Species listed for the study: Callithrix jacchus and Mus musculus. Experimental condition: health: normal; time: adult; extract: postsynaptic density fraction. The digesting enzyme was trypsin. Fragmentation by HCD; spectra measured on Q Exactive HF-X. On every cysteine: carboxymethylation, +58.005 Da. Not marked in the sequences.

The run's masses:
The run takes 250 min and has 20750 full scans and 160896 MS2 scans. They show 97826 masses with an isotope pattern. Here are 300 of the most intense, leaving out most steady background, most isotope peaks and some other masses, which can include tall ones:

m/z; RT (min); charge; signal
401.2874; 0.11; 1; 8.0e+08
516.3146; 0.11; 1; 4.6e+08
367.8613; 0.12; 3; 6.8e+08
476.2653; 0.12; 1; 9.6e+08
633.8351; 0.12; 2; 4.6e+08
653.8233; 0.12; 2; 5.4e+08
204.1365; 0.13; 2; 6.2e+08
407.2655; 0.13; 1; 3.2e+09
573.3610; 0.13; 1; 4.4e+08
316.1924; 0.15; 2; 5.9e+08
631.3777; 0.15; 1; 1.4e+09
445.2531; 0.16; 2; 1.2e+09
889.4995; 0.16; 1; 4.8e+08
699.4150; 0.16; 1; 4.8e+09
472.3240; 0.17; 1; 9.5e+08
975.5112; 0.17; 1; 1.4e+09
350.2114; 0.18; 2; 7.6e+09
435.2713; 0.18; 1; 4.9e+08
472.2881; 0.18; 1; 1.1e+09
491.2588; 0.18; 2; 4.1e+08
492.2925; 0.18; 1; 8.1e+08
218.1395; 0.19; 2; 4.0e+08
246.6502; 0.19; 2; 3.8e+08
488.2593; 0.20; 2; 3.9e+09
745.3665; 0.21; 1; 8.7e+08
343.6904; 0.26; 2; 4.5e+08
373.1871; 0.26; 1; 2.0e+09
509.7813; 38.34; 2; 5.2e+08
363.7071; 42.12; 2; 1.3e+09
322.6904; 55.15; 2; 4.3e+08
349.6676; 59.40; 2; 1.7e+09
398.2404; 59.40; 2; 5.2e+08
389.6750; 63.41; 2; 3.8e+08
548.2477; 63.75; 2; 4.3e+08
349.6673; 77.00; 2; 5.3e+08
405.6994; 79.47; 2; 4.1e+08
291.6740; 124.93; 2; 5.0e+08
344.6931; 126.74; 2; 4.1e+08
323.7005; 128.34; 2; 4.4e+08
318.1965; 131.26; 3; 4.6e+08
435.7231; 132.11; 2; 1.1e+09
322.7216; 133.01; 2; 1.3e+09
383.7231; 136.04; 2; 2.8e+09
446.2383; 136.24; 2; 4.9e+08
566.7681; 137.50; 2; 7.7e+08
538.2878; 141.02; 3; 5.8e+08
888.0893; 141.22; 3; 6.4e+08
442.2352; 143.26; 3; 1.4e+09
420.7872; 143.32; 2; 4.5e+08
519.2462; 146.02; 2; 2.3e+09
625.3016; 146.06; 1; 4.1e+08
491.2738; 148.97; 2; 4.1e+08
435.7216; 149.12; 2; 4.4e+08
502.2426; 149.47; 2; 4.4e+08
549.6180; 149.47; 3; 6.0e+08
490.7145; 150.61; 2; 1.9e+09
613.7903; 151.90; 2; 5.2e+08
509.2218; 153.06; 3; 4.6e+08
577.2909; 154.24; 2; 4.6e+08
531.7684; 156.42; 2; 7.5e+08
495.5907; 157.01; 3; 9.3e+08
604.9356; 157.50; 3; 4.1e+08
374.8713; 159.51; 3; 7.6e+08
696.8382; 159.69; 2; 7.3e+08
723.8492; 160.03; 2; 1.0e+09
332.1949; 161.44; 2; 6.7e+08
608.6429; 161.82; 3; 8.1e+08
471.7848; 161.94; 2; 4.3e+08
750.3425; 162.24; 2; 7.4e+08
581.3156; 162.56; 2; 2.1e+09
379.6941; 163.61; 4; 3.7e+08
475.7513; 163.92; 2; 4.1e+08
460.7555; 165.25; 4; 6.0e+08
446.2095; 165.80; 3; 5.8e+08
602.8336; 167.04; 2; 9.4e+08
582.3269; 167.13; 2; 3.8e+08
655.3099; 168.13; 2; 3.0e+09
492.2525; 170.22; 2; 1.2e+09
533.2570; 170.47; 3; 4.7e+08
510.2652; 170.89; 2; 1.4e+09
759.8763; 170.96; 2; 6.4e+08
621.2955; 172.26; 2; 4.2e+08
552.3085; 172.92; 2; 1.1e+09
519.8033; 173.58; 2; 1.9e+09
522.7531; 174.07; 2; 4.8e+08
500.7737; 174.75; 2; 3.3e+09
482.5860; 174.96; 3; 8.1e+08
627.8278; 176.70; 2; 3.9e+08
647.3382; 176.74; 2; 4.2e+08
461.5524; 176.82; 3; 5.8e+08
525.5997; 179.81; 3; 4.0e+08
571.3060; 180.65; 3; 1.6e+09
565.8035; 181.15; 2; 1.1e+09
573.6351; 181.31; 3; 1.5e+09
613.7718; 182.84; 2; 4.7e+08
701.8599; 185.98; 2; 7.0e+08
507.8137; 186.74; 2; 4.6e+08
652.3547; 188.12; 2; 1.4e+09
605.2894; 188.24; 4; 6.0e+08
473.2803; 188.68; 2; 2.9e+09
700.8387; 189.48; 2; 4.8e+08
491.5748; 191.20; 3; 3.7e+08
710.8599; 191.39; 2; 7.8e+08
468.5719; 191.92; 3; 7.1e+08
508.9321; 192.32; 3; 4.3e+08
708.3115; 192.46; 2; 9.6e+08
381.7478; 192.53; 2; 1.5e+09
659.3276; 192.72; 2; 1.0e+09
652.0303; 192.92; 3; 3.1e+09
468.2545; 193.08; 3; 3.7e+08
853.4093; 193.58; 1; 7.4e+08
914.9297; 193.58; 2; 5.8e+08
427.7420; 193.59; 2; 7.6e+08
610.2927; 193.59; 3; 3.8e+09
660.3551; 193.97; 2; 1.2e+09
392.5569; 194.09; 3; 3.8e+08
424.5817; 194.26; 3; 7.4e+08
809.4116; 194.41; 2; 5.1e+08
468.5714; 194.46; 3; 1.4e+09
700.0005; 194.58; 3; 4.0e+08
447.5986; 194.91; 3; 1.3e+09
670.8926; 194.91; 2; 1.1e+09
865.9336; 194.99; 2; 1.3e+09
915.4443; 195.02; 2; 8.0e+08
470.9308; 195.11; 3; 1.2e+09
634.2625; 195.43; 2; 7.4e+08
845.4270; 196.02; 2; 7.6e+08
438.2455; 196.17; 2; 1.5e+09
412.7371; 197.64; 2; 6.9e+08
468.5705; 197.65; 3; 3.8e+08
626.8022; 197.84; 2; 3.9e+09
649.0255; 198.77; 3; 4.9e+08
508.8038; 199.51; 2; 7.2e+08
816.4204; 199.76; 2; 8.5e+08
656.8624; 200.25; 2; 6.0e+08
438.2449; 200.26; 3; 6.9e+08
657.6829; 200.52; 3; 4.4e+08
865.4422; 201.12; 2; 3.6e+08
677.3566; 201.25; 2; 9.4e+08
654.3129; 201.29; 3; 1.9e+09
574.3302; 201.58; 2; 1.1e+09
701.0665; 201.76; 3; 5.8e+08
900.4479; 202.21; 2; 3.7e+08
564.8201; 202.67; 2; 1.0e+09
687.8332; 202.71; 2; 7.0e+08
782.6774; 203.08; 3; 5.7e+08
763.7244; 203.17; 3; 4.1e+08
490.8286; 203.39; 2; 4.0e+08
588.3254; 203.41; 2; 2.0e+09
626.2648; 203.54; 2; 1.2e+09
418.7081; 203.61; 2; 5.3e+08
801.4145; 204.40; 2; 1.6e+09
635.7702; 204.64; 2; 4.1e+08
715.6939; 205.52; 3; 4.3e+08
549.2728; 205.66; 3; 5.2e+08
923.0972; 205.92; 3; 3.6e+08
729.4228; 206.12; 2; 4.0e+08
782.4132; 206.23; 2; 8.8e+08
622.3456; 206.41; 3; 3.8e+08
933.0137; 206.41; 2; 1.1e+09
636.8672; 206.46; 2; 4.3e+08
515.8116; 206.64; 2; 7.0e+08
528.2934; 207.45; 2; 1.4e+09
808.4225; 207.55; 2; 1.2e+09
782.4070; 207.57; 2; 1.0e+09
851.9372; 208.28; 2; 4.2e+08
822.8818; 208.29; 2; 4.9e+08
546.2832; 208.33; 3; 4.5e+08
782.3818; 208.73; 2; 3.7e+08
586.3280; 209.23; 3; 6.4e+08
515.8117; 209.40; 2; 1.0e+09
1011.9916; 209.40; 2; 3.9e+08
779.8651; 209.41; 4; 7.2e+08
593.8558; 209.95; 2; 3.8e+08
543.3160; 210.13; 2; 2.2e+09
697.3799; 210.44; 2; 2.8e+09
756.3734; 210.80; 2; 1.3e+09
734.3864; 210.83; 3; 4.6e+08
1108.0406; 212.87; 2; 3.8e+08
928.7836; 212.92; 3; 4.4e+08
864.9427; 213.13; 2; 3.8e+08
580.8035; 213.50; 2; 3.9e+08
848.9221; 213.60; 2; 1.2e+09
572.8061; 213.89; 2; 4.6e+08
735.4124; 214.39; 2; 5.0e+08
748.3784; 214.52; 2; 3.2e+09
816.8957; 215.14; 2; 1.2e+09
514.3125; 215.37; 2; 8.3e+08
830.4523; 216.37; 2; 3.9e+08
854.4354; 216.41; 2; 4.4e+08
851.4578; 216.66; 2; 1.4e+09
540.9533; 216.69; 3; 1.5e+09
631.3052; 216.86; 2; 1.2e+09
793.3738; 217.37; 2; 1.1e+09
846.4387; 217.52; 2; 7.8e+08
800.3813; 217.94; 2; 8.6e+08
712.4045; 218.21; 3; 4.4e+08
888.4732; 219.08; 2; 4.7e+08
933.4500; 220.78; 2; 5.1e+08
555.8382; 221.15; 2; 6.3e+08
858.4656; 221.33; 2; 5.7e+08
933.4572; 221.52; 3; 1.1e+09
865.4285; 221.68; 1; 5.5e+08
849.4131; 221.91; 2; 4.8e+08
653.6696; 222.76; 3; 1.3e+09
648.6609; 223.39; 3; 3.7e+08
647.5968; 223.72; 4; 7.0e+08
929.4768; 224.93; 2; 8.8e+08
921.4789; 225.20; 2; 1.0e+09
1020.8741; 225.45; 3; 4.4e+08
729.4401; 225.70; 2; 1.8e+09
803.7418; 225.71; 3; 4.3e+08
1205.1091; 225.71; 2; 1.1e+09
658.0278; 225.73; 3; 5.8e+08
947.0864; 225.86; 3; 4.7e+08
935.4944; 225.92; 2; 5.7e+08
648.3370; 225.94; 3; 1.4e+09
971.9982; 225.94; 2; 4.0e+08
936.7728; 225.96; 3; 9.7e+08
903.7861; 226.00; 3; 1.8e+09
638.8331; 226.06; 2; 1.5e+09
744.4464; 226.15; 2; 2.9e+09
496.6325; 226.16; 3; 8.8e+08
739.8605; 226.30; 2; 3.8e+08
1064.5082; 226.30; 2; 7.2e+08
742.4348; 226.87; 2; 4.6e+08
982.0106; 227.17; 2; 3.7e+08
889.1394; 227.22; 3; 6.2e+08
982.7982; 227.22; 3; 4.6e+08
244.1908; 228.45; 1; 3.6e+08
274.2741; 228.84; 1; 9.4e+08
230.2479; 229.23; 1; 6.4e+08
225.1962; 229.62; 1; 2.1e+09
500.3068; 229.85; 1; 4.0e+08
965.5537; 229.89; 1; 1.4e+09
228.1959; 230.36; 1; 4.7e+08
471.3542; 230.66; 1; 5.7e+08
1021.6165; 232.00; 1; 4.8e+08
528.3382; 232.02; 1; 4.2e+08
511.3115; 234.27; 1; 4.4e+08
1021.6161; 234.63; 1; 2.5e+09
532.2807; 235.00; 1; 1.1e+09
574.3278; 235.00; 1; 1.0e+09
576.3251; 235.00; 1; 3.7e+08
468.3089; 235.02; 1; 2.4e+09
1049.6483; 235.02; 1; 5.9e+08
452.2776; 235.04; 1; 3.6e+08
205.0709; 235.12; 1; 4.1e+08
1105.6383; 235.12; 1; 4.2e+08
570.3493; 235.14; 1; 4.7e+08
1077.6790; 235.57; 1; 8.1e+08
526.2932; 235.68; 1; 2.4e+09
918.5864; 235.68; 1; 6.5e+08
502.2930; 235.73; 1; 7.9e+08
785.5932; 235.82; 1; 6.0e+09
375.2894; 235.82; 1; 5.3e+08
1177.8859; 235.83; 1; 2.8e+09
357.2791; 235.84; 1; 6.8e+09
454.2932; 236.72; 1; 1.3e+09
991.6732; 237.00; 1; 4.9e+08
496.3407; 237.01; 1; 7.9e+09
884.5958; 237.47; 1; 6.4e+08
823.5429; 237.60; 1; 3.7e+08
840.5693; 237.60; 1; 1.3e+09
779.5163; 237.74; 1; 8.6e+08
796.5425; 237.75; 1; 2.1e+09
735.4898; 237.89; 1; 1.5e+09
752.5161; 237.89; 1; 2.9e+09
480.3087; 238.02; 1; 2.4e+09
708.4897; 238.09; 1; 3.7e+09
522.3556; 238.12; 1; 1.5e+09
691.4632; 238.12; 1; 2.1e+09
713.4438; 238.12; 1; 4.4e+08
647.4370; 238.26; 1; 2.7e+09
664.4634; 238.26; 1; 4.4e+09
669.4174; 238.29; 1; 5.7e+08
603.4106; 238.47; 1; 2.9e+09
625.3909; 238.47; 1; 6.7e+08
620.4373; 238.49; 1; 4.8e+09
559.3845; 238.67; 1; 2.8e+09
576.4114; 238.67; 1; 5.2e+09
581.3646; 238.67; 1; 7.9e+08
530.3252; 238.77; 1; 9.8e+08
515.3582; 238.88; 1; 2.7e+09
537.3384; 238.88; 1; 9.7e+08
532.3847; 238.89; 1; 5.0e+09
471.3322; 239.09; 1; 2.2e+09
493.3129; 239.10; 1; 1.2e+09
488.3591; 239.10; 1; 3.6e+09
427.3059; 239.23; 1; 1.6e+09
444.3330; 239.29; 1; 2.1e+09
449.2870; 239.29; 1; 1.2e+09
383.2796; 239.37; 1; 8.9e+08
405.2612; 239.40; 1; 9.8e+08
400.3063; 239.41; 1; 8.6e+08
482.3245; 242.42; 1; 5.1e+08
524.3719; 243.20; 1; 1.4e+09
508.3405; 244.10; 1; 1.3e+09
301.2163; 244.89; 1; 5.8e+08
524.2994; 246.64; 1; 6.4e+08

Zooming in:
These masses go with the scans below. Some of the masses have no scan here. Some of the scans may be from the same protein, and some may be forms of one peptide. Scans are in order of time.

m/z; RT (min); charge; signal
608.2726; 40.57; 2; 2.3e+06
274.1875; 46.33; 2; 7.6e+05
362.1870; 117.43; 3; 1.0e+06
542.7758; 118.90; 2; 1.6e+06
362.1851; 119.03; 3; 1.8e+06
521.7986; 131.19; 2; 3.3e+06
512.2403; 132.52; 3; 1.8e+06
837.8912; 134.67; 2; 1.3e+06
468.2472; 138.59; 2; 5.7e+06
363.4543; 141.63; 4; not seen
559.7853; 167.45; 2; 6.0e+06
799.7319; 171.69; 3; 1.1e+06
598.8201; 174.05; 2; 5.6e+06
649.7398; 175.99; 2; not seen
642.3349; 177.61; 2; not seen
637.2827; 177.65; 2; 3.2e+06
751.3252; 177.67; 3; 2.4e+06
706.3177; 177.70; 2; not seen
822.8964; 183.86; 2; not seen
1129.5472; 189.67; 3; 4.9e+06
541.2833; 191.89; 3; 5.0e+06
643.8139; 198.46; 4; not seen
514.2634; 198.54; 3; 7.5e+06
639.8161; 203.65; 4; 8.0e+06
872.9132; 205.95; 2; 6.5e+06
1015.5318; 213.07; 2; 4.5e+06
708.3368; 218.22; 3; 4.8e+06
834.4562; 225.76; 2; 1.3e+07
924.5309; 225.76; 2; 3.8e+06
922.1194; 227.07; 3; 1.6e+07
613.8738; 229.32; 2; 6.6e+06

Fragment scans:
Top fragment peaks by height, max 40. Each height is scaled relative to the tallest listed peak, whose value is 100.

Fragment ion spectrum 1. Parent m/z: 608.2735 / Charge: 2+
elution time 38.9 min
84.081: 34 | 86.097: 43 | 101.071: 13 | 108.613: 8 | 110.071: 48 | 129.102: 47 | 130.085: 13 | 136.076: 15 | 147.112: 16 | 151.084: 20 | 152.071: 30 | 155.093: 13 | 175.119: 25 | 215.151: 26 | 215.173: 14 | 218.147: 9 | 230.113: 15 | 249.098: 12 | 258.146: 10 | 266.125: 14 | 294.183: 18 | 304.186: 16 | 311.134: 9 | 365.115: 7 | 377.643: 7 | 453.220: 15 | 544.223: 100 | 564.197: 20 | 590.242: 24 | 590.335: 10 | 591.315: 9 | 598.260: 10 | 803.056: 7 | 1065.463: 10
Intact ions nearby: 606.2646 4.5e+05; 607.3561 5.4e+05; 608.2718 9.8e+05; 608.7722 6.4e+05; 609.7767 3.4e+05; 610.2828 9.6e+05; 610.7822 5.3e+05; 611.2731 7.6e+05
Fragment matches: none
Peptide call: none found

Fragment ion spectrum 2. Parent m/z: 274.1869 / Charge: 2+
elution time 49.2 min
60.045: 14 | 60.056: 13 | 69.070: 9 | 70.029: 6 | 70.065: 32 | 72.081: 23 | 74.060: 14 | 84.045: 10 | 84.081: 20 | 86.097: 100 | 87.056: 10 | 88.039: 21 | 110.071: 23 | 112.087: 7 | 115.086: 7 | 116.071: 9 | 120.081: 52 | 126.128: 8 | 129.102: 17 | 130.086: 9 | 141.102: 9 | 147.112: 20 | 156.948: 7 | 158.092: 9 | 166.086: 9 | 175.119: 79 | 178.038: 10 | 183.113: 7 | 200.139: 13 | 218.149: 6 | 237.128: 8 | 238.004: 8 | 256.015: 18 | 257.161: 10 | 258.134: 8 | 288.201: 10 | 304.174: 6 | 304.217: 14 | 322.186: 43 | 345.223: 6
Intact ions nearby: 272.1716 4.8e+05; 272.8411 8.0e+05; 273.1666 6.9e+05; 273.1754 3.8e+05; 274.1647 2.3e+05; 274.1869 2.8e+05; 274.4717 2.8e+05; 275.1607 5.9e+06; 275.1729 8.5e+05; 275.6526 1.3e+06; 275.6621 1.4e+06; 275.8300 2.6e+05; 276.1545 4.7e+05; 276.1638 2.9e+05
Fragment matches: none
Peptide call: unknown

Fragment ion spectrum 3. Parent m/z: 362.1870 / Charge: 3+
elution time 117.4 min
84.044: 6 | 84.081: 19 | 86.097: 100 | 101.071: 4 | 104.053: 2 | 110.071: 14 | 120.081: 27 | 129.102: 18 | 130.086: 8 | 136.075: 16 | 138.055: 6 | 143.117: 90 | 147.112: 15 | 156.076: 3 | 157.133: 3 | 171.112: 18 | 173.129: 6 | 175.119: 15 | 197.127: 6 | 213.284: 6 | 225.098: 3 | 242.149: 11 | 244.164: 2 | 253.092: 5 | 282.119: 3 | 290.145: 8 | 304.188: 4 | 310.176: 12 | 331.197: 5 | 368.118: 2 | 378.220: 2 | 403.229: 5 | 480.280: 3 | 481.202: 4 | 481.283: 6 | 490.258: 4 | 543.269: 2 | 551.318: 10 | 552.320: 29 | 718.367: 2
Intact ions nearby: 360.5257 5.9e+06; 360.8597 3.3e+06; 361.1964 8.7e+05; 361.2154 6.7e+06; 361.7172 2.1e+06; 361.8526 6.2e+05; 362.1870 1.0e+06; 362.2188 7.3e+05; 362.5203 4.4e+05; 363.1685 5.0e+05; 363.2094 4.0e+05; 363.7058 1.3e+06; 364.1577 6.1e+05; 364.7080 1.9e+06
Fragment matches: 84.081 [imm K-17], 86.097 [imm L/I], 110.071 [imm H], 120.081 [imm F], 129.102 [y1-18], 130.086 [y1-17], 147.112 [y1], 225.098 [b2], 282.119 [b3], 331.197 [y3]
Peptide call: SHGIFPDPSK
Reliability: 0.75
Next best: LDHDLSLDR via the M+1 peak - 0.10

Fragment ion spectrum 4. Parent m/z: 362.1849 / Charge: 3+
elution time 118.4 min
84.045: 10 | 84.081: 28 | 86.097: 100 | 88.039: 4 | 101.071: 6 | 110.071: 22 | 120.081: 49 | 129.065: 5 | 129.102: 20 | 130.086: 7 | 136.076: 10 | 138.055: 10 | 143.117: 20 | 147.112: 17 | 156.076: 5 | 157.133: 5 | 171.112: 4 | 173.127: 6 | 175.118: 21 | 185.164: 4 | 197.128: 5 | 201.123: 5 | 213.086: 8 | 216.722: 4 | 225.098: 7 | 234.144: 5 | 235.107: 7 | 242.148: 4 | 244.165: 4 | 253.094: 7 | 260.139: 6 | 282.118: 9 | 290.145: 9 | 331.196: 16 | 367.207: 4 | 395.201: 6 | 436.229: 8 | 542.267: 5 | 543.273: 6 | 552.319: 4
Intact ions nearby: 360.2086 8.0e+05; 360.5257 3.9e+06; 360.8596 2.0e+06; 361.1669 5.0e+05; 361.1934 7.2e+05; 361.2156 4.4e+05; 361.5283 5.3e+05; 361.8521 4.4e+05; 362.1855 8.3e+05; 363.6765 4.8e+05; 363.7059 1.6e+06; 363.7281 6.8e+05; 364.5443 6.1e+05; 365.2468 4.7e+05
Fragment matches: 84.081 [imm K-17], 86.097 [imm L/I], 88.039 [imm D], 110.071 [imm H], 120.081 [imm F], 129.102 [y1-18], 130.086 [y1-17], 143.117 [internal GI-28], 147.112 [y1], 171.112 [internal GI], 213.086 [internal PD], 225.098 [b2], 234.144 [y2], 282.118 [b3], 331.196 [y3], 367.207 [a4], 395.201 [b4], 542.267 [b5], 543.273 [y5]
Peptide call: SHGIFPDPSK
Reliability: 0.99

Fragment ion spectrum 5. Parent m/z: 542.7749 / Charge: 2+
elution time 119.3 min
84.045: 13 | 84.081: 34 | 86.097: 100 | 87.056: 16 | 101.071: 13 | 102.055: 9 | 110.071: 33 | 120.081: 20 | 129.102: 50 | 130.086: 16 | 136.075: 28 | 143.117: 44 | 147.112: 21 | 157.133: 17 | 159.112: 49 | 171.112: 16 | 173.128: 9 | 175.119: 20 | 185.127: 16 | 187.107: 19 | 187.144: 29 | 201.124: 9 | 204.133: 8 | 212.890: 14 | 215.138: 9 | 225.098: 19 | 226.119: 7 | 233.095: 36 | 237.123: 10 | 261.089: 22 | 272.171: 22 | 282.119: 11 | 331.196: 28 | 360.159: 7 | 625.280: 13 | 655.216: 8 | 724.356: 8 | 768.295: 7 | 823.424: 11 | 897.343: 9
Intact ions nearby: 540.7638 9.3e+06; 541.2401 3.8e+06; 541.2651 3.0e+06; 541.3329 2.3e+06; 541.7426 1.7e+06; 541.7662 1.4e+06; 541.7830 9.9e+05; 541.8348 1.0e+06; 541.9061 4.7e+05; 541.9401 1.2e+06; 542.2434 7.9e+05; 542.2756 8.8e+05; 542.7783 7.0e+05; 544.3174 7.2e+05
Same neutral mass as scan 4, in a different charge state. The peaks in common include scan 4's b2, b3, y1 and y3.
Fragment matches: 84.081 [imm K-17], 86.097 [imm L/I], 110.071 [imm H], 120.081 [imm F], 129.102 [y1-18], 130.086 [y1-17], 147.112 [y1], 225.098 [b2], 282.119 [b3], 331.196 [y3]
Peptide call: SHGIFPDPSK
Reliability: 0.90

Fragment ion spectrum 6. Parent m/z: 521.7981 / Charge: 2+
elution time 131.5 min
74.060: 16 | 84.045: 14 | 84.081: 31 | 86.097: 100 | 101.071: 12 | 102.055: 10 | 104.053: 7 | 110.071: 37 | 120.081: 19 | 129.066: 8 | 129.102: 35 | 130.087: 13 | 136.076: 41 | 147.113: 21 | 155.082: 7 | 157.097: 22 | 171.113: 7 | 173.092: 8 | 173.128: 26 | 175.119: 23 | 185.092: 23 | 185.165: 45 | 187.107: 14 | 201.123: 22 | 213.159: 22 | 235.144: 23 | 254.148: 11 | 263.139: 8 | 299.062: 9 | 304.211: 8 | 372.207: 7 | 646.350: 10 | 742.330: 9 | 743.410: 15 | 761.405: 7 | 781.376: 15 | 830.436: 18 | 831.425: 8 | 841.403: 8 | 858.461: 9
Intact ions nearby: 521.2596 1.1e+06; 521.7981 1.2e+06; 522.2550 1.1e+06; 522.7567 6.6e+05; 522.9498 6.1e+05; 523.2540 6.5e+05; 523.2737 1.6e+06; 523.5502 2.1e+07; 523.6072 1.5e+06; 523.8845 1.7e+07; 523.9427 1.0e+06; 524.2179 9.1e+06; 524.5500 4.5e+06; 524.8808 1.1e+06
Fragment matches: 74.060 [imm T], 84.045 [imm E-18], 86.097 [imm L/I], 101.071 [imm Q], 102.055 [imm E], 175.119 [y1], 185.165 [a2], 213.159 [b2], 372.207 [y6^2], 646.350 [y5], 743.410 [y6], 830.436 [y7]
Peptide call: LVSPTEIQR
Reliability: 0.98

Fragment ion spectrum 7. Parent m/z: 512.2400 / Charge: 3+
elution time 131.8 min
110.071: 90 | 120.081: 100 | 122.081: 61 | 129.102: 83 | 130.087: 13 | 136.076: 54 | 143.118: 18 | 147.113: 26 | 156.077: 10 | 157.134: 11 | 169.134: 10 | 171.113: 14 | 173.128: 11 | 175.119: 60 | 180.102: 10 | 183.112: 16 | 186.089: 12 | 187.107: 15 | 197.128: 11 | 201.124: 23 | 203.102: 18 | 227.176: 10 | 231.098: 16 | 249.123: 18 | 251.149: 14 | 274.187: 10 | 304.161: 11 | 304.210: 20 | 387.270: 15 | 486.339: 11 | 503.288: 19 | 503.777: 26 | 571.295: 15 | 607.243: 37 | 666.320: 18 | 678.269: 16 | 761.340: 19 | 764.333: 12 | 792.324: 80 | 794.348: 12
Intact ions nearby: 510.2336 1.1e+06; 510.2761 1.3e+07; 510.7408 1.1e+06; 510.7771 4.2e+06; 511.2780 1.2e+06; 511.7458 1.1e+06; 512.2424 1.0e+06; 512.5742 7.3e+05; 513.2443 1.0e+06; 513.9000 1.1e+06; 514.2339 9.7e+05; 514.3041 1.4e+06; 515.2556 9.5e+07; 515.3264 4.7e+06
Fragment matches: 110.071 [imm H], 120.081 [imm F], 175.119 [y1], 666.320 [y5]
Peptide call: HDREPSFNETFR
Reliability: 0.60

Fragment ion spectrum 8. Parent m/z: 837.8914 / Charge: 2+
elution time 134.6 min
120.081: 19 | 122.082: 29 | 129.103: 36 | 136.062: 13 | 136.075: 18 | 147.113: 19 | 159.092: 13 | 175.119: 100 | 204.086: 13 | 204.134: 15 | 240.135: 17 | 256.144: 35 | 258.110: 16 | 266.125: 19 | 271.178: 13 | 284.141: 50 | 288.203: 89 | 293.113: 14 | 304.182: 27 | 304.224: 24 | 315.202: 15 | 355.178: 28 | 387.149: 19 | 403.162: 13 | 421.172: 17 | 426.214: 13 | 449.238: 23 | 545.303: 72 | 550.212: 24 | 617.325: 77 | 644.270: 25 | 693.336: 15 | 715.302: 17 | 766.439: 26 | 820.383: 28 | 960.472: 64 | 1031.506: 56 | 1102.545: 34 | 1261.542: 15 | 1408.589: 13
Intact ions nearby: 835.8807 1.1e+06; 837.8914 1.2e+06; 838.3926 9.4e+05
Fragment matches: 129.103 [y1-18], 147.113 [y1], 159.092 [imm W], 204.134 [y2], 355.178 [internal PWA], 387.149 [b4], 426.214 [internal PWAA], 449.238 [y5], 617.325 [y7], 644.270 [b6], 693.336 [y14^2], 715.302 [b7], 960.472 [y10], 1031.506 [y11], 1102.545 [y12]
Peptide call: SSDPWAASQQPASSAGK
Reliability: 0.99

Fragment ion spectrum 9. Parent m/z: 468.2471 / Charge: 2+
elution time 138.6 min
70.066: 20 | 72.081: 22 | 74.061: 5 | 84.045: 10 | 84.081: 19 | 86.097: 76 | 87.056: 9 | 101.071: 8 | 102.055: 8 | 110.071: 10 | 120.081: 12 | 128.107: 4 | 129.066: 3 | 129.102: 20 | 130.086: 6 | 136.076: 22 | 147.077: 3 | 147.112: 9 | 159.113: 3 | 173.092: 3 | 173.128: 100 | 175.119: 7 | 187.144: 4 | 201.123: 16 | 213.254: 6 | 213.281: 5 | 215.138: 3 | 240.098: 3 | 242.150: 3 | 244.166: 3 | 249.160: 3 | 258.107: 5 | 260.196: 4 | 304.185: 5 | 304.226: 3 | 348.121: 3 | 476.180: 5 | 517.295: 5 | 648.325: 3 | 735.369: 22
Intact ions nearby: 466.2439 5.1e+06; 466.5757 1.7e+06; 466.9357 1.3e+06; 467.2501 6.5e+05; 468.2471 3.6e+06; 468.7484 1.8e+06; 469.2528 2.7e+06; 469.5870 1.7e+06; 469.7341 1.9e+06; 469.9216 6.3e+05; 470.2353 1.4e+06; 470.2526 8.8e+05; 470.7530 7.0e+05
Fragment matches: 84.045 [imm E-18], 84.081 [imm K-17], 86.097 [imm L/I], 101.071 [imm Q], 102.055 [imm E], 129.102 [y1-18], 130.086 [y1-17], 147.112 [y1], 173.128 [a2], 201.123 [b2], 240.098 [internal EQ-18], 242.150 [internal QL], 258.107 [internal EQ], 260.196 [y2], 348.121 [internal SME], 476.180 [internal SMEQ], 517.295 [y4], 735.369 [y6]
Peptide call: SISMEQLK
Reliability: 0.98

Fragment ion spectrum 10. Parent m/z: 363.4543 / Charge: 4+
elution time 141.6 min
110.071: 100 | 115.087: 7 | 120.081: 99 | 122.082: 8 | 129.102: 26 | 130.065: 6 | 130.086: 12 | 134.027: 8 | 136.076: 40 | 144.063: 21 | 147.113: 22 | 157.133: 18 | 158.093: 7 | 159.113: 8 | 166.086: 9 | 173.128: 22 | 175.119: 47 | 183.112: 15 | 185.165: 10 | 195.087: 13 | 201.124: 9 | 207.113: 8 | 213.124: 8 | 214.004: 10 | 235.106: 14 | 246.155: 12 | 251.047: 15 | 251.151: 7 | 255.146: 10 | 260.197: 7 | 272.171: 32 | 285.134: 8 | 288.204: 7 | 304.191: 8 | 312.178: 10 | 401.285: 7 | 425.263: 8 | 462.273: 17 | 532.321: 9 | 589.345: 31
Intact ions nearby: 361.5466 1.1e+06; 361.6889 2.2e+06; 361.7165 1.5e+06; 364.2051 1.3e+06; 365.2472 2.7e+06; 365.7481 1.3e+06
Fragment matches: 110.071 [imm H], 157.133 [a2], 158.093 [y1-17], 175.119 [y1], 288.204 [y2], 401.285 [y3]
Peptide call: ALGGCTRPHVILR
Reliability: 0.90

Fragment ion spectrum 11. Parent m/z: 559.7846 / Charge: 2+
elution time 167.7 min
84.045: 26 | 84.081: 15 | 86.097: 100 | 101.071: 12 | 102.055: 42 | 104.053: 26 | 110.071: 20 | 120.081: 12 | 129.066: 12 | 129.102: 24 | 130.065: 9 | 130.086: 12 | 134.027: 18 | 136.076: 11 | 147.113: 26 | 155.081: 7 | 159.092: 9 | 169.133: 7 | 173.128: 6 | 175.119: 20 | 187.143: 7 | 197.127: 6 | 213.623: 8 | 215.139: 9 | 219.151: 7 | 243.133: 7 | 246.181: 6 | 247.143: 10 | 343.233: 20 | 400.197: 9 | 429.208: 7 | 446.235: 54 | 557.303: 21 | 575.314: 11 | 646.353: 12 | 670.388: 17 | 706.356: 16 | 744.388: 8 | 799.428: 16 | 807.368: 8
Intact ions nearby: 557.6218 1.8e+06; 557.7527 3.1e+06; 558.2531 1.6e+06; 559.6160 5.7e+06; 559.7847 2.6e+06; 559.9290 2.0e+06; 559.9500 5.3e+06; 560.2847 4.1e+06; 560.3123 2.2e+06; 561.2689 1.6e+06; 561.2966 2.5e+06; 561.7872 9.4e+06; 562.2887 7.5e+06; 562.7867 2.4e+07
Fragment matches: 84.045 [imm E-18], 86.097 [imm L/I], 101.071 [a2], 102.055 [imm E], 104.053 [imm M], 129.066 [b2], 175.119 [y1], 557.303 [y5-18], 575.314 [y5], 706.356 [y6]
Peptide call: GAAGGVMGELTR
Reliability: 0.90
Likely co-fragmented peptide: RVETALEACSLPSSR, 3+, precursor 559.62. Ions: 446.235 [y4], 646.353 [y6], 670.388 [b6], 799.428 [b7], 807.368 [y7]

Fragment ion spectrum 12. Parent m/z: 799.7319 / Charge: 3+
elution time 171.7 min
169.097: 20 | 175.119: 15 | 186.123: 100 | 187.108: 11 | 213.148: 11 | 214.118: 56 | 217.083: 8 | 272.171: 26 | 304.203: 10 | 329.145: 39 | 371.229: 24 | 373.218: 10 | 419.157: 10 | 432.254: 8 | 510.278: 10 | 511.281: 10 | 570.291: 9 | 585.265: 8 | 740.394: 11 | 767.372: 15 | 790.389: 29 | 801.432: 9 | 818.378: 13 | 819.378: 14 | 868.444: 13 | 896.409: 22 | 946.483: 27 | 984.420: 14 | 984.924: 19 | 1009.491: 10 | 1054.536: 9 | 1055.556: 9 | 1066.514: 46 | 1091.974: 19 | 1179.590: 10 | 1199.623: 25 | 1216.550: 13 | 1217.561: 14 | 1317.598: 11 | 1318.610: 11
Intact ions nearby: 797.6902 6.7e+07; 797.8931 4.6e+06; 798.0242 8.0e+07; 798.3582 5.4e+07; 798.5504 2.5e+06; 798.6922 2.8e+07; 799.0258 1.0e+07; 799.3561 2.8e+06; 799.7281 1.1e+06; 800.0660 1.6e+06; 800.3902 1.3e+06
Fragment matches: 790.389 [y8], 946.483 [y10], 1199.623 [y13]
Peptide call: MGQN[+0.9840]GQEPVKQPGVGVGLADSEAK
Reliability: 0.50
Next best: MGQNGQEPVKQPGVGVGLADSEAK via the M+1 peak - 0.05

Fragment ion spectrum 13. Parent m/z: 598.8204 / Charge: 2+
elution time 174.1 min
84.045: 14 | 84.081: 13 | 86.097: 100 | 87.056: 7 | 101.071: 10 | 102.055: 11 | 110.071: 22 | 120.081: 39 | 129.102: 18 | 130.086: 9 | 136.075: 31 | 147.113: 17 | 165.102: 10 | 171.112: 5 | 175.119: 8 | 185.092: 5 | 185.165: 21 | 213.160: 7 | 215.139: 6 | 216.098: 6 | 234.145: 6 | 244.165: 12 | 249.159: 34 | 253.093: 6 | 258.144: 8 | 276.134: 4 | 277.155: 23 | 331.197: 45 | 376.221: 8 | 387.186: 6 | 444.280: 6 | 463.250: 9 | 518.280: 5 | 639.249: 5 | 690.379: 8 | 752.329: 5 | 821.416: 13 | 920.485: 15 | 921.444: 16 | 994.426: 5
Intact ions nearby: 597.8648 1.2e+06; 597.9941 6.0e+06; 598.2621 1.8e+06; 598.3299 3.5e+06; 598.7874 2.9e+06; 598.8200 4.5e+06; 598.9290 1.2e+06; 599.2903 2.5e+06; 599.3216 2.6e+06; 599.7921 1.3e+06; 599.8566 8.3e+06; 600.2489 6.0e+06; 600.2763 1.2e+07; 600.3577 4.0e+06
Fragment matches: 84.045 [imm Q-17], 84.081 [imm K-17], 86.097 [imm L/I], 87.056 [imm N], 101.071 [imm Q], 129.102 [y1-18], 130.086 [y1-17], 136.075 [imm Y], 147.113 [y1], 249.159 [a2], 258.144 [y2-17], 277.155 [b2], 376.221 [b3], 463.250 [y4], 690.379 [y6], 821.416 [b7], 920.485 [y8]
Peptide call: IYVMNISTQK
Reliability: 0.99

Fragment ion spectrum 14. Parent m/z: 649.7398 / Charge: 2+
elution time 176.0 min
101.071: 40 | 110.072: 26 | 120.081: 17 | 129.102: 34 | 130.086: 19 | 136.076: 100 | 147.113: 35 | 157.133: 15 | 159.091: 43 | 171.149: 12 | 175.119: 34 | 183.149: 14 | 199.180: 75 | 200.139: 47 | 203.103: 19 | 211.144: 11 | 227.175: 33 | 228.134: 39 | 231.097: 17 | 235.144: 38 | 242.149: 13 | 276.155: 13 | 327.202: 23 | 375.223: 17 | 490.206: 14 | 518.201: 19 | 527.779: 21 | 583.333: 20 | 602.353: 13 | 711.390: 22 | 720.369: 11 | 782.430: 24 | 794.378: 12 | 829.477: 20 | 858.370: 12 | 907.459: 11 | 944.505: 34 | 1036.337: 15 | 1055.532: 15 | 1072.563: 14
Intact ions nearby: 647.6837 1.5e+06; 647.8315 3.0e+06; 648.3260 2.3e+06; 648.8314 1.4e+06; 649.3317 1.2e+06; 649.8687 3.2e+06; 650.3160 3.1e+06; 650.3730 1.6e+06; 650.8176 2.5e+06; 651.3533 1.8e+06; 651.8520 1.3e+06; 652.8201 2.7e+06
Fragment matches: 120.081 [imm F], 129.102 [y1-18], 130.086 [y1-17], 136.076 [imm Y], 147.113 [y1], 235.144 [a2], 1036.337 [y8]
Peptide call: VYCCDSSFMK
Reliability: 0.60
Likely co-fragmented peptide: ILQDGGLQVVEK, 2+, precursor 649.87. Ions: 227.175 [b2], 276.155 [y2], 375.223 [y3], 602.353 [y5], 829.477 [y8], 944.505 [y9], 1072.563 [y10]

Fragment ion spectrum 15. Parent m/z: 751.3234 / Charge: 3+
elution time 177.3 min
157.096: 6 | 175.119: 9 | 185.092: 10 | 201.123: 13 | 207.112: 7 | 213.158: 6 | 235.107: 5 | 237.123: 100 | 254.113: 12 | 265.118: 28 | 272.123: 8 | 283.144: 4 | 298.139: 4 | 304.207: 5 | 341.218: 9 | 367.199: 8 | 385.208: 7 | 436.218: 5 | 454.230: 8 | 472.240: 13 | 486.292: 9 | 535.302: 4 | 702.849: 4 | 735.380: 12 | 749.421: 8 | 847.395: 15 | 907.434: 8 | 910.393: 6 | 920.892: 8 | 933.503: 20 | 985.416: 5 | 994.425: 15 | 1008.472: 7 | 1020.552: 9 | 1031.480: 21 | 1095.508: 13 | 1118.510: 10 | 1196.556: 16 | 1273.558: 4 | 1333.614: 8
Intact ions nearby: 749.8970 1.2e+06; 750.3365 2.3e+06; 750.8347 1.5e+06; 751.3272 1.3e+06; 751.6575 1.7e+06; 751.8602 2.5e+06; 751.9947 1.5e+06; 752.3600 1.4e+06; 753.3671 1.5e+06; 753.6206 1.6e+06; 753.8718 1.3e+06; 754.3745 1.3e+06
Fragment matches: 175.119 [y1], 201.123 [internal VT], 207.112 [internal FS-28], 235.107 [internal FS], 237.123 [a2], 265.118 [b2], 735.380 [y7], 907.434 [y9], 920.892 [y18^2], 985.416 [y19-18^2], 994.425 [y19^2], 1008.472 [y10], 1095.508 [y11], 1196.556 [y12], 1333.614 [y13]
Peptide call: TYFSCTSAHTSTGDGTAMVTR
Reliability: 0.90

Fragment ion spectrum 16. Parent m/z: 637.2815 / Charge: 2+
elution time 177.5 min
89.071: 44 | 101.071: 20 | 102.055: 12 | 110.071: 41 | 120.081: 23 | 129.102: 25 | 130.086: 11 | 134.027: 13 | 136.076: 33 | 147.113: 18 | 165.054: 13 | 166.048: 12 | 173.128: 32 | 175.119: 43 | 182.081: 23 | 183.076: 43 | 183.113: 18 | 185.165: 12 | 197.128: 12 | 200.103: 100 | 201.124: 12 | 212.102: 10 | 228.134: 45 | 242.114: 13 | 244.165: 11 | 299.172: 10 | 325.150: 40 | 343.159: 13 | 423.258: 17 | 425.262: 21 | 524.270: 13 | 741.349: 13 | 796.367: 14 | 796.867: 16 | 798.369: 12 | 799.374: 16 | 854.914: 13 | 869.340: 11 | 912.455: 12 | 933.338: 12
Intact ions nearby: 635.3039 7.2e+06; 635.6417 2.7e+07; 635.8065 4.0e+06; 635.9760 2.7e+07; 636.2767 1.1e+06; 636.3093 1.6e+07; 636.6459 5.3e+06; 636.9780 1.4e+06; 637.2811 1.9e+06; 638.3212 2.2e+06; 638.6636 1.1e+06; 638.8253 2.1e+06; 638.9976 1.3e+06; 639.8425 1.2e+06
Fragment matches: 101.071 [a2], 120.081 [imm F], 175.119 [y1], 228.134 [b3], 869.340 [y7-64], 933.338 [y7]
Peptide call: GAVLTFSCM[+15.9949]DR
Reliability: 0.90

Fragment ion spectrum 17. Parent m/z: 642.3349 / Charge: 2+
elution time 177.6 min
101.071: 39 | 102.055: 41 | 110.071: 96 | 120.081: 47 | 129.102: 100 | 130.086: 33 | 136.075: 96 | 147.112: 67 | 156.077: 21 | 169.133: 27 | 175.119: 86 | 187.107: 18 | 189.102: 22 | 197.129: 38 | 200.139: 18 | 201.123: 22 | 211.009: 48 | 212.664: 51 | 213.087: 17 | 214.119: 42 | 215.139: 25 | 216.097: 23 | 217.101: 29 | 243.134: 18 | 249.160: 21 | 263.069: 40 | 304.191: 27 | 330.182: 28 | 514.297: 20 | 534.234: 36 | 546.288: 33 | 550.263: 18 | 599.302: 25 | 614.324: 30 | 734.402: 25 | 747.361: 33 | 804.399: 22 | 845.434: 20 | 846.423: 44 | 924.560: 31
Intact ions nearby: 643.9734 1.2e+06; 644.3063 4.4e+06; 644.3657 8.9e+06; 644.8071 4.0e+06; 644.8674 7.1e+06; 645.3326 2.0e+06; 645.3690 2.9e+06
Fragment matches: 110.071 [imm H], 129.102 [y1-18], 130.086 [y1-17], 136.075 [imm Y], 147.112 [y1], 550.263 [b5], 734.402 [y6]
Peptide call: SPDHLPDLYVK
Reliability: 0.60

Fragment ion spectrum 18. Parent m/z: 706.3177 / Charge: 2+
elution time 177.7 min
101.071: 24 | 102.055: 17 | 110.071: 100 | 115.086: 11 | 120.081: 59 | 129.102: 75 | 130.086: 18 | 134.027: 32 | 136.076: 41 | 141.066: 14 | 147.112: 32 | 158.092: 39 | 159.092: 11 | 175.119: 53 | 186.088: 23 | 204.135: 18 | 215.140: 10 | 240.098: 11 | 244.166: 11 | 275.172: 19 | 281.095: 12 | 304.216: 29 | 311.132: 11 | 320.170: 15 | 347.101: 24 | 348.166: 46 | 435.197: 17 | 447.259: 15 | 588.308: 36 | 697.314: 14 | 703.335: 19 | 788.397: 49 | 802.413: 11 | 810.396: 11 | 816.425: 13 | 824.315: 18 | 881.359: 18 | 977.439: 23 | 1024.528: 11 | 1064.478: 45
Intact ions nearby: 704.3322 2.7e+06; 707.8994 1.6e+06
Fragment matches: 101.071 [imm Q], 110.071 [imm H], 158.092 [y1-17], 175.119 [y1], 320.170 [a3], 348.166 [b3], 435.197 [b4], 588.308 [y5], 697.314 [parent-18^2], 703.335 [y6], 816.425 [y7], 824.315 [b7], 881.359 [b8], 977.439 [y8], 1064.478 [y9]
Peptide call: [-17.0265]-QVHSCLDGLQDR
Reliability: 0.99

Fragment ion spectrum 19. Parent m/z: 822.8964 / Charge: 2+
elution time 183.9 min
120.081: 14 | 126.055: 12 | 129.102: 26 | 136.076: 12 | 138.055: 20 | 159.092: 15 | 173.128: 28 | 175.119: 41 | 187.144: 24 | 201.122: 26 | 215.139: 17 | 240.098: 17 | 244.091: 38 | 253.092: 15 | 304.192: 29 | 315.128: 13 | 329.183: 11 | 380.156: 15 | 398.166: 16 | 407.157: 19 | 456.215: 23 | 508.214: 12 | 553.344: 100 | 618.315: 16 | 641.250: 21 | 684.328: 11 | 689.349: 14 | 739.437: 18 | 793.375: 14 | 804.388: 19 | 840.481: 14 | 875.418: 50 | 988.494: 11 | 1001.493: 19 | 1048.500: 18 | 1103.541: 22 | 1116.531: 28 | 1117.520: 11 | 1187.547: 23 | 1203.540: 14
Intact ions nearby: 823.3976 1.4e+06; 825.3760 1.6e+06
Fragment matches: 175.119 [y1], 187.144 [a2], 215.139 [b2], 315.128 [internal NEA], 329.183 [b3], 553.344 [y5], 739.437 [y7], 840.481 [y8], 1001.493 [y9], 1116.531 [y10]
Peptide call: TLNEADCTSVPPAIR
Reliability: 0.99

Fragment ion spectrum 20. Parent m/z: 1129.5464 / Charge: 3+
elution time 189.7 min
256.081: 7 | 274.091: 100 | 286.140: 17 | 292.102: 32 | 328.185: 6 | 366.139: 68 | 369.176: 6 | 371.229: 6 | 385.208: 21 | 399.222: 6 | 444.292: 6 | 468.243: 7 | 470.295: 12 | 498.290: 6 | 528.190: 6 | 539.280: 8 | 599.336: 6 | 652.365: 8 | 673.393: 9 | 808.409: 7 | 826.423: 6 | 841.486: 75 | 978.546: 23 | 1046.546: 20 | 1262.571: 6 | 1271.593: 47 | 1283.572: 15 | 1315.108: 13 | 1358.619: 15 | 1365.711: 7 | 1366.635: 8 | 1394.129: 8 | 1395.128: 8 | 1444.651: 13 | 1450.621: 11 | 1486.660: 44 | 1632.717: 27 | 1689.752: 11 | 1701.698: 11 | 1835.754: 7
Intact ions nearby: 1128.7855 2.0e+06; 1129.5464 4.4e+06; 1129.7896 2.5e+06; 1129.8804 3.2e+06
Fragment matches: 286.140 [internal LDG], 328.185 [b3], 385.208 [b4], 399.222 [internal LDGL], 444.292 [y4], 470.295 [a5], 498.290 [b5], 599.336 [b6], 652.365 [b7-18], 673.393 [y7], 826.423 [b9-18], 841.486 [y9], 978.546 [y10], 1262.571 [y30-18^2], 1271.593 [y30^2], 1315.108 [y31^2], 1358.619 [y32^2], 1365.711 [y15], 1394.129 [y33^2], 1444.651 [y34^2]
Peptide call: VLDGLTASSPGSSSSSGSNSGGGAGSGSVHPAGTAGVLR via the M+1 peak
Reliability: 0.90

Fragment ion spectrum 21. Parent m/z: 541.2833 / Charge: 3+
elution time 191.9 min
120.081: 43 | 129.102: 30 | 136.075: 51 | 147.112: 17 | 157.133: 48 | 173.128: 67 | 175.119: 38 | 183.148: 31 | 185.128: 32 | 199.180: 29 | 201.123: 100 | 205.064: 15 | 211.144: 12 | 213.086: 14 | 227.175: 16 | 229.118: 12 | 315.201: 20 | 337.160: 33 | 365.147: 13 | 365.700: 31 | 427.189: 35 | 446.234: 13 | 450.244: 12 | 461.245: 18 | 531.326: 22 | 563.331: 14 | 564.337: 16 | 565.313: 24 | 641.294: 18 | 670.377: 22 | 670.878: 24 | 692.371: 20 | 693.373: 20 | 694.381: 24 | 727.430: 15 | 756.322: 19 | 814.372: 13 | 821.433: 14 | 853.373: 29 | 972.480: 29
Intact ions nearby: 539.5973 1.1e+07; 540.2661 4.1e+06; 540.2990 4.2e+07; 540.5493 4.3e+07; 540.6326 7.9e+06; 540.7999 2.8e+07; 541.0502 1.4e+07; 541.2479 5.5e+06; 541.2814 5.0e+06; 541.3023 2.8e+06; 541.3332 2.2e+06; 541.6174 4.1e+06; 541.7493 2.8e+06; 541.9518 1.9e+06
Fragment matches: 129.102 [y1-18], 147.112 [y1], 173.128 [a2], 201.123 [b2], 337.160 [internal AQH], 365.700 [b7-17^2], 450.244 [internal LAQH], 972.480 [y10]
Peptide call: SLAQHIPGPGSIEGMK
Reliability: 0.60
Next best: ALEHFTDLYDIKR via the M+1 peak - 0.10

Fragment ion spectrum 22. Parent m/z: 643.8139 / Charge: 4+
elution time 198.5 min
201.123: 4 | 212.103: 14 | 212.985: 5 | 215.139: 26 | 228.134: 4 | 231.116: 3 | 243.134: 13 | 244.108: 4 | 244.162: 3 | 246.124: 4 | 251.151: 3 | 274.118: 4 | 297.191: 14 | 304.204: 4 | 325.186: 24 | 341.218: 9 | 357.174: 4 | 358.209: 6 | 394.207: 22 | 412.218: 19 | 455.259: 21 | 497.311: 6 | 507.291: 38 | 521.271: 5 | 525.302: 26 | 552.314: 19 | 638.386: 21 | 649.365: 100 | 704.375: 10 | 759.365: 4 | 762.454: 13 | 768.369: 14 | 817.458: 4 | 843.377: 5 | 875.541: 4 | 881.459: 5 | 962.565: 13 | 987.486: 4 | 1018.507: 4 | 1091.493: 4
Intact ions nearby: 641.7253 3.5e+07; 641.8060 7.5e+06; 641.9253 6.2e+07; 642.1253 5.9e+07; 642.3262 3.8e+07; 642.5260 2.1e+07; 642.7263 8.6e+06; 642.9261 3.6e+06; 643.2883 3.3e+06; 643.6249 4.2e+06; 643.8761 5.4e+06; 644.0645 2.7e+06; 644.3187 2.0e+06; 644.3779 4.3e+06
Fragment matches: 201.123 [a2], 244.162 [y2], 341.218 [y3]
Peptide call: LDLNM[+15.9949]LSDSENPQHLELHEPPK
Reliability: 0.60

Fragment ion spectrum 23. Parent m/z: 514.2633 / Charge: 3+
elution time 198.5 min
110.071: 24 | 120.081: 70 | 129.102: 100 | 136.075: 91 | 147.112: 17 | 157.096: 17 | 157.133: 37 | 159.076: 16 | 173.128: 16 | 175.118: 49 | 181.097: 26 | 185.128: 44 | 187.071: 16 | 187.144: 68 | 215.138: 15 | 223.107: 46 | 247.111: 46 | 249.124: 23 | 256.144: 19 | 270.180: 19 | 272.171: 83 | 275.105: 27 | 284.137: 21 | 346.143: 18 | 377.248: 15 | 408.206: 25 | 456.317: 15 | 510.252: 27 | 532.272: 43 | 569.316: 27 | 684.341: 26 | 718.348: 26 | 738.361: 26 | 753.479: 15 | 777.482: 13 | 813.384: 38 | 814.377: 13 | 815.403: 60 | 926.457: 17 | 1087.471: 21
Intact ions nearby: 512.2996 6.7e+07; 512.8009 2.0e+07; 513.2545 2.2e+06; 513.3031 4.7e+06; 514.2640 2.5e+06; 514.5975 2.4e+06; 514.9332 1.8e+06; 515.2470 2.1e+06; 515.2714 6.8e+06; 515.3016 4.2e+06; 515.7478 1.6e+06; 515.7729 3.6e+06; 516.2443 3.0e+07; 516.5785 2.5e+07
Fragment matches: 110.071 [imm H], 129.102 [a2], 157.096 [b2], 175.118 [y1], 270.180 [b3], 346.143 [internal ALC], 569.316 [y5], 684.341 [y6], 813.384 [y7], 1087.471 [y9]
Peptide call: GVIALCIEDGSIHR
Reliability: 0.99

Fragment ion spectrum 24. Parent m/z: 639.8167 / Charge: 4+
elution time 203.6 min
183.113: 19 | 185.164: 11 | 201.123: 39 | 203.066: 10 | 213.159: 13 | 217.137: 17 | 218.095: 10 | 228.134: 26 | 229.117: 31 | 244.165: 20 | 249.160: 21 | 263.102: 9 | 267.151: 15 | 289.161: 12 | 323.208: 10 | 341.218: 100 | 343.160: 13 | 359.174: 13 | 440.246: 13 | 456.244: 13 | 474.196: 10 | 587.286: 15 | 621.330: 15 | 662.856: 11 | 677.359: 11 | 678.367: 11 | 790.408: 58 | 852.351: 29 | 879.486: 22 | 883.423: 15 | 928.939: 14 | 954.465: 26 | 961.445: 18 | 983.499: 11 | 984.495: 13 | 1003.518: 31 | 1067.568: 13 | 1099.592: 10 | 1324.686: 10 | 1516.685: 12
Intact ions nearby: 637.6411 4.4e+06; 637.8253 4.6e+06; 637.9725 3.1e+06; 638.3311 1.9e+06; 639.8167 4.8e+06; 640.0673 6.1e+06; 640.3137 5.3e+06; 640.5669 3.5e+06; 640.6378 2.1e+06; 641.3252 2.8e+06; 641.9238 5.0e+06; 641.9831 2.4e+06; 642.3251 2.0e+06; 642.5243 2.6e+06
Fragment matches: 201.123 [a2], 229.117 [b2], 244.165 [y2], 323.208 [y3-18], 341.218 [y3], 343.160 [internal DLN], 359.174 [internal LNM], 456.244 [b4], 587.286 [b5], 662.856 [y11^2], 928.939 [y16^2], 1099.592 [y9], 1324.686 [y11]
Peptide call: LDLNMLSDSENPQHLELHEPPK
Reliability: 0.90
Likely co-fragmented peptide: HQLEIFDALGSQACSNK, 3+, precursor 640.30. Ions: 621.330 [b5], 852.351 [y8], 883.423 [b7], 954.465 [b8]

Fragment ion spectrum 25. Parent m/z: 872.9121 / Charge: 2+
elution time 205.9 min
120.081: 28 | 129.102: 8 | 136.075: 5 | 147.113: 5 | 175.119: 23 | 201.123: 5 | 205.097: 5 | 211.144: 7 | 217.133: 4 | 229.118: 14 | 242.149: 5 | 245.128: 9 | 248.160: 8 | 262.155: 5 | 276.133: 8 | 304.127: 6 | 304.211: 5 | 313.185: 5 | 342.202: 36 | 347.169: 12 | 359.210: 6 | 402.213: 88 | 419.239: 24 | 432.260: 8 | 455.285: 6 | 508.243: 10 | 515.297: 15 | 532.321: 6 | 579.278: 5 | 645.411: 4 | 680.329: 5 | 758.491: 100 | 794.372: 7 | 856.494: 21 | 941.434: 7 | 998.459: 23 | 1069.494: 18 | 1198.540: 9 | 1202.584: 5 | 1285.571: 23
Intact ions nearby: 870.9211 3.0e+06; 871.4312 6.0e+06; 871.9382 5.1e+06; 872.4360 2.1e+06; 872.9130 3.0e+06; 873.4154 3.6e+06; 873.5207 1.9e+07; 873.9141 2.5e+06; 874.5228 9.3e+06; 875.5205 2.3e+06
Fragment matches: 120.081 [imm F], 129.102 [y1-18], 147.113 [y1], 248.160 [y2], 262.155 [a3], 276.133 [internal AFG], 347.169 [b4], 508.243 [y4], 579.278 [y5], 680.329 [y6], 794.372 [y7], 941.434 [y8], 998.459 [y9], 1069.494 [y10], 1198.540 [y11], 1285.571 [y12]
Peptide call: AAFGLSEAGFNTACVTK
Reliability: 0.99

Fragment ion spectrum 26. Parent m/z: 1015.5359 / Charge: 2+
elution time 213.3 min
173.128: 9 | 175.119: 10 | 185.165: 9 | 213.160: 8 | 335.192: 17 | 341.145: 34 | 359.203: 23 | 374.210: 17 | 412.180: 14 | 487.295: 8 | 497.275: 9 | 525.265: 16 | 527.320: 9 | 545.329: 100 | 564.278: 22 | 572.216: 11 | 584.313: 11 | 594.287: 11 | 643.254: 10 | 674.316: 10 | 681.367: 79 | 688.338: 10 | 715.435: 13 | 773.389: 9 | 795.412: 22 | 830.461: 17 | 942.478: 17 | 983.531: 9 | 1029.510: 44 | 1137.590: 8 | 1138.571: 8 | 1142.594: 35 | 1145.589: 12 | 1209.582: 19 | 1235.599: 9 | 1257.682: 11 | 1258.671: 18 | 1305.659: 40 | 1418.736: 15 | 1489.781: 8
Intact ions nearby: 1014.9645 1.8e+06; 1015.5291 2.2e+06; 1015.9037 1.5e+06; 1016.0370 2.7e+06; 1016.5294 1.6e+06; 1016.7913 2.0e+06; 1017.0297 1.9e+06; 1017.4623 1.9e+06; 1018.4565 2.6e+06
Fragment matches: 185.165 [a2], 213.160 [b2], 335.192 [y3], 527.320 [y5-18], 545.329 [y5], 674.316 [b6], 715.435 [y7], 773.389 [b7], 983.531 [parent-64^2], 1137.590 [b10-64], 1257.682 [y11]
Peptide call: LVEGM[+15.9949]QVLEWNGIPLTSK
Reliability: 0.90

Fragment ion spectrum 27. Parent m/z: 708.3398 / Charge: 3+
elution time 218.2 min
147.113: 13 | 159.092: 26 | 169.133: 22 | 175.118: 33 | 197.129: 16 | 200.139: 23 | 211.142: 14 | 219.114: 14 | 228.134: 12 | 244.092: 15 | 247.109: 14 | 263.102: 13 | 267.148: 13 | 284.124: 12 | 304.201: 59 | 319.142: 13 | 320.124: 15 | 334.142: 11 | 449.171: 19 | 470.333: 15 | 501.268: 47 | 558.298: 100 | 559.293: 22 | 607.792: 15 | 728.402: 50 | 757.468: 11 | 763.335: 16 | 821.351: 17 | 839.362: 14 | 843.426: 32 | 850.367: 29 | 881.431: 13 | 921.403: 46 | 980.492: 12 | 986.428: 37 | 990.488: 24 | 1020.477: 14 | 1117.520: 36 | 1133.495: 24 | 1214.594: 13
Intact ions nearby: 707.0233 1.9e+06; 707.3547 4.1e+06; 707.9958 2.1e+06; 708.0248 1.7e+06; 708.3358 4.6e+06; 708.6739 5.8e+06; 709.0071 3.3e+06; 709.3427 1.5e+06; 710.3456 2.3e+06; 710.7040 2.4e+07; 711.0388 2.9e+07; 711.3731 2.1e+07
Fragment matches: 169.133 [internal PV-28], 175.118 [y1], 197.129 [internal PV], 228.134 [internal GLG], 244.092 [internal NE], 263.102 [internal DF], 320.124 [internal FDG], 501.268 [y5], 558.298 [y6], 728.402 [y8], 821.351 [b7-18], 839.362 [b7], 843.426 [y9], 986.428 [b8], 990.488 [y10], 1133.495 [b9]
Peptide call: HPVFNEDFFFDGLGPASAR
Reliability: 0.90

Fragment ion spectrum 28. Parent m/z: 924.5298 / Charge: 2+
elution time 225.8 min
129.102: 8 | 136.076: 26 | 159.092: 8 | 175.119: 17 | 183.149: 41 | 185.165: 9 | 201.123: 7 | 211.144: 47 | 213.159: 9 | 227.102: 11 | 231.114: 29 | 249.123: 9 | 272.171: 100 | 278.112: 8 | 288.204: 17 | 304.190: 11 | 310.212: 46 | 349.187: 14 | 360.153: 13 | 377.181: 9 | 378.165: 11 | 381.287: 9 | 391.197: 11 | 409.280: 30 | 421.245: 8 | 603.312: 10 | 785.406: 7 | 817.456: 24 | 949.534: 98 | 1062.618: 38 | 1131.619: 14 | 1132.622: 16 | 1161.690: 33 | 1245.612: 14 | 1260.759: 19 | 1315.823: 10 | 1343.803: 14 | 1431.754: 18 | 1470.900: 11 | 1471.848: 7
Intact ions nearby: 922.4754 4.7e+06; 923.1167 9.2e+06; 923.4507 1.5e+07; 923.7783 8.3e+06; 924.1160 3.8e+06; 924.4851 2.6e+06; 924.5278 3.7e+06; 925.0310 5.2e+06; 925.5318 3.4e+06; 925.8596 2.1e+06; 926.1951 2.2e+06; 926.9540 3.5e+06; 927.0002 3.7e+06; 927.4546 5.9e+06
Fragment matches: 129.102 [y1-18], 231.114 [b2-18], 249.123 [b2], 310.212 [internal PIV], 360.153 [b3-18], 378.165 [b3], 409.280 [internal PIVV], 603.312 [internal PSGTFL], 949.534 [y9], 1062.618 [y10], 1161.690 [y11], 1260.759 [y12], 1470.900 [y14]
Peptide call: FTEPIVVLPSGTFLSLK
Reliability: 0.90

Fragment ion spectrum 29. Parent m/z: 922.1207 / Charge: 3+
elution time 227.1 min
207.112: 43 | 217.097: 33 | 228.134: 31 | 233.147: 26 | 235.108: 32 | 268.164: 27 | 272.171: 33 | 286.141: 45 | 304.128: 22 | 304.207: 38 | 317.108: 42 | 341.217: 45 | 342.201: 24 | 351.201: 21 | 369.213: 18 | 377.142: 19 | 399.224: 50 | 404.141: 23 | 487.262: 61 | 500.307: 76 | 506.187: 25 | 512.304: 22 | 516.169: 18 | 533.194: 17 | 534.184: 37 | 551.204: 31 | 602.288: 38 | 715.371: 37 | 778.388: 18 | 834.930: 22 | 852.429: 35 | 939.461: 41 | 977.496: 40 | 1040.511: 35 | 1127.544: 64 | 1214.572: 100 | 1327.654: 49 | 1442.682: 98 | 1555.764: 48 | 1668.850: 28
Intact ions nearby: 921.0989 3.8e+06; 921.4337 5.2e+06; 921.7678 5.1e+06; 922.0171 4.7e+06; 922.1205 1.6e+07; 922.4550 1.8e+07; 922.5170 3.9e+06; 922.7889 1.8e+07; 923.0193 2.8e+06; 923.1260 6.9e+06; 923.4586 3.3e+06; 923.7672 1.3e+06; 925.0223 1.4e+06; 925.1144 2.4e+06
Fragment matches: 207.112 [a2], 217.097 [b2-18], 235.108 [b2], 272.171 [y2], 286.141 [internal GEV], 304.128 [b3-18], 317.108 [internal SND], 342.201 [internal EVL], 377.142 [internal NDF], 399.224 [internal LGEV], 404.141 [internal SSND], 487.262 [y4], 533.194 [b5-18], 534.184 [b5-17], 551.204 [b5], 602.288 [y5], 715.371 [y6], 778.388 [y14^2], 834.930 [y15^2], 852.429 [y7], 939.461 [y8], 977.496 [y18^2], 1040.511 [y9], 1127.544 [y10], 1214.572 [y11], 1327.654 [y12], 1442.682 [y13], 1555.764 [y14], 1668.850 [y15]
Peptide call: FSSNDFLGEVLIDLSSTSHLDNTPR
Reliability: 0.99

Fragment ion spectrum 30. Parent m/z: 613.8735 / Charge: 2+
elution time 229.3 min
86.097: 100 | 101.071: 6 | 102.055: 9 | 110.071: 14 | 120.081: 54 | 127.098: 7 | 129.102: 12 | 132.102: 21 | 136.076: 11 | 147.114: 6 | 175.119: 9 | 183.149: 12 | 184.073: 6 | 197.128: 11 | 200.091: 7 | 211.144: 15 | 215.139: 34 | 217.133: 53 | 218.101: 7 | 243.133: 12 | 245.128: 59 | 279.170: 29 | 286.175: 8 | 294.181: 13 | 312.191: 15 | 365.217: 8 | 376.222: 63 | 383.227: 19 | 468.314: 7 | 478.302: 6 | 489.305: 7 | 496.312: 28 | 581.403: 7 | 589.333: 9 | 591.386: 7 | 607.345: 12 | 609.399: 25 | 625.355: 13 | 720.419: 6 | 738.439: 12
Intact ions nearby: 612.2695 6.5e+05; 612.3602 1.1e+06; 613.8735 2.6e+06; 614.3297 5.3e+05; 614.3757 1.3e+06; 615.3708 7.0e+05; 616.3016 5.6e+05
Fragment matches: 86.097 [imm L/I], 102.055 [a1], 120.081 [imm F], 132.102 [y1], 183.149 [internal LP-28], 211.144 [internal LP], 215.139 [a2], 217.133 [internal PF-28], 243.133 [b2], 245.128 [internal PF], 279.170 [y2], 286.175 [internal LTA], 312.191 [a3], 376.222 [y3], 383.227 [internal PLTA], 489.305 [y4], 496.312 [internal PLTAL], 607.345 [b6-18], 609.399 [internal PLTALL], 625.355 [b6], 738.439 [b7]
Peptide call: ELPLTALLPFL
Reliability: 0.99

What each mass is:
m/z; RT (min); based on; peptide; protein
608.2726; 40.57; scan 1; unlabelled; -
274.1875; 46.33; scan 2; unlabelled; -
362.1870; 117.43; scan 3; SHGIFPDPSK (uncertain); PCLO, if the peptide is right
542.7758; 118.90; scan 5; SHGIFPDPSK; PCLO
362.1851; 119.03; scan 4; SHGIFPDPSK; PCLO
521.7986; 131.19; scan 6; LVSPTEIQR; STXBP5L (or a close relative)
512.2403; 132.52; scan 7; HDREPSFNETFR (uncertain); PCLO, if the peptide is right
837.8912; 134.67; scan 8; SSDPWAASQQPASSAGK; EPN2
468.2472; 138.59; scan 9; SISMEQLK; PCLO
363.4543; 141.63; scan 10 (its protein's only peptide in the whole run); ALGGCTRPHVILR; WDR6 (rests on one peptide)
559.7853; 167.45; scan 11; GAAGGVMGELTR; STXBP5L
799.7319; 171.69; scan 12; MGQN[+0.9840]GQEPVKQPGVGVGLADSEAK (uncertain); PCLO, if the peptide is right
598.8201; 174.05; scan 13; IYVMNISTQK; PCLO
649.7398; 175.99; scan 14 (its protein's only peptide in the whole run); VYCCDSSFMK (uncertain); Map3k5, if the peptide is right (rests on one peptide)
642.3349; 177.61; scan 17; SPDHLPDLYVK (uncertain); PCLO, if the peptide is right
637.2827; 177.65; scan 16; GAVLTFSCM[+15.9949]DR; STXBP5L
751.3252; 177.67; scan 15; TYFSCTSAHTSTGDGTAMVTR; SDHA
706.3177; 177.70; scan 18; [-17.0265]-QVHSCLDGLQDR; CCDC51
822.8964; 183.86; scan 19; TLNEADCTSVPPAIR; SDHA
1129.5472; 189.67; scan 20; VLDGLTASSPGSSSSSGSNSGGGAGSGSVHPAGTAGVLR via the M+1 peak; STXBP5L
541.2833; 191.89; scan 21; SLAQHIPGPGSIEGMK (uncertain); STXBP5L, if the peptide is right
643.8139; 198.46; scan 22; LDLNM[+15.9949]LSDSENPQHLELHEPPK (uncertain); PCLO, if the peptide is right
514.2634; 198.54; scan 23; GVIALCIEDGSIHR; SDHA
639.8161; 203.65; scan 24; LDLNMLSDSENPQHLELHEPPK; PCLO
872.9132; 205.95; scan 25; AAFGLSEAGFNTACVTK; SDHA
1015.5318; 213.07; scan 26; LVEGM[+15.9949]QVLEWNGIPLTSK; PCLO
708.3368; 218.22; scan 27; HPVFNEDFFFDGLGPASAR; C2CD4C
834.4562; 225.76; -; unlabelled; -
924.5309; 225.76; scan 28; FTEPIVVLPSGTFLSLK; STXBP5L
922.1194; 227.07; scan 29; FSSNDFLGEVLIDLSSTSHLDNTPR; PCLO
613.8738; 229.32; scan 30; ELPLTALLPFL; C2CD4C

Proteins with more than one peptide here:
- Scans 4, 5, 9, 13, 24, 26 and 29: 6 peptides of Protein piccolo (PCLO, F7GR19). These scans cover residues 4519-4536, 4558-4579, 4746-4753, 4767-4791, 4826-4835 and 5084-5093 of its 5187 residues. Scans 3, 7, 12, 17 and 22 may belong here too.
- Scans 6, 11, 16, 20 and 28: 5 peptides of Syntaxin-binding protein 5-like (STXBP5L, U3EVN3). These scans cover residues 9-47, 877-904, 1042-1050 and 1127-1138 of its 1186 residues. 1 of the peptides could also come from a close relative. Scan 21 may belong here too.
- Scans 15, 19, 23 and 25: 4 peptides of Succinate dehydrogenase [ubiquinone] flavoprotein subunit, mitochondrial (SDHA, U3FBY1). These scans cover residues 76-92, 233-246, 262-282 and 648-662 of its 664 residues.
- Scans 27 and 30: 2 peptides of C2 calcium-dependent domain-containing protein 4C (C2CD4C, U3EDH7). These scans cover residues 365-383 and 408-418 of its 418 residues.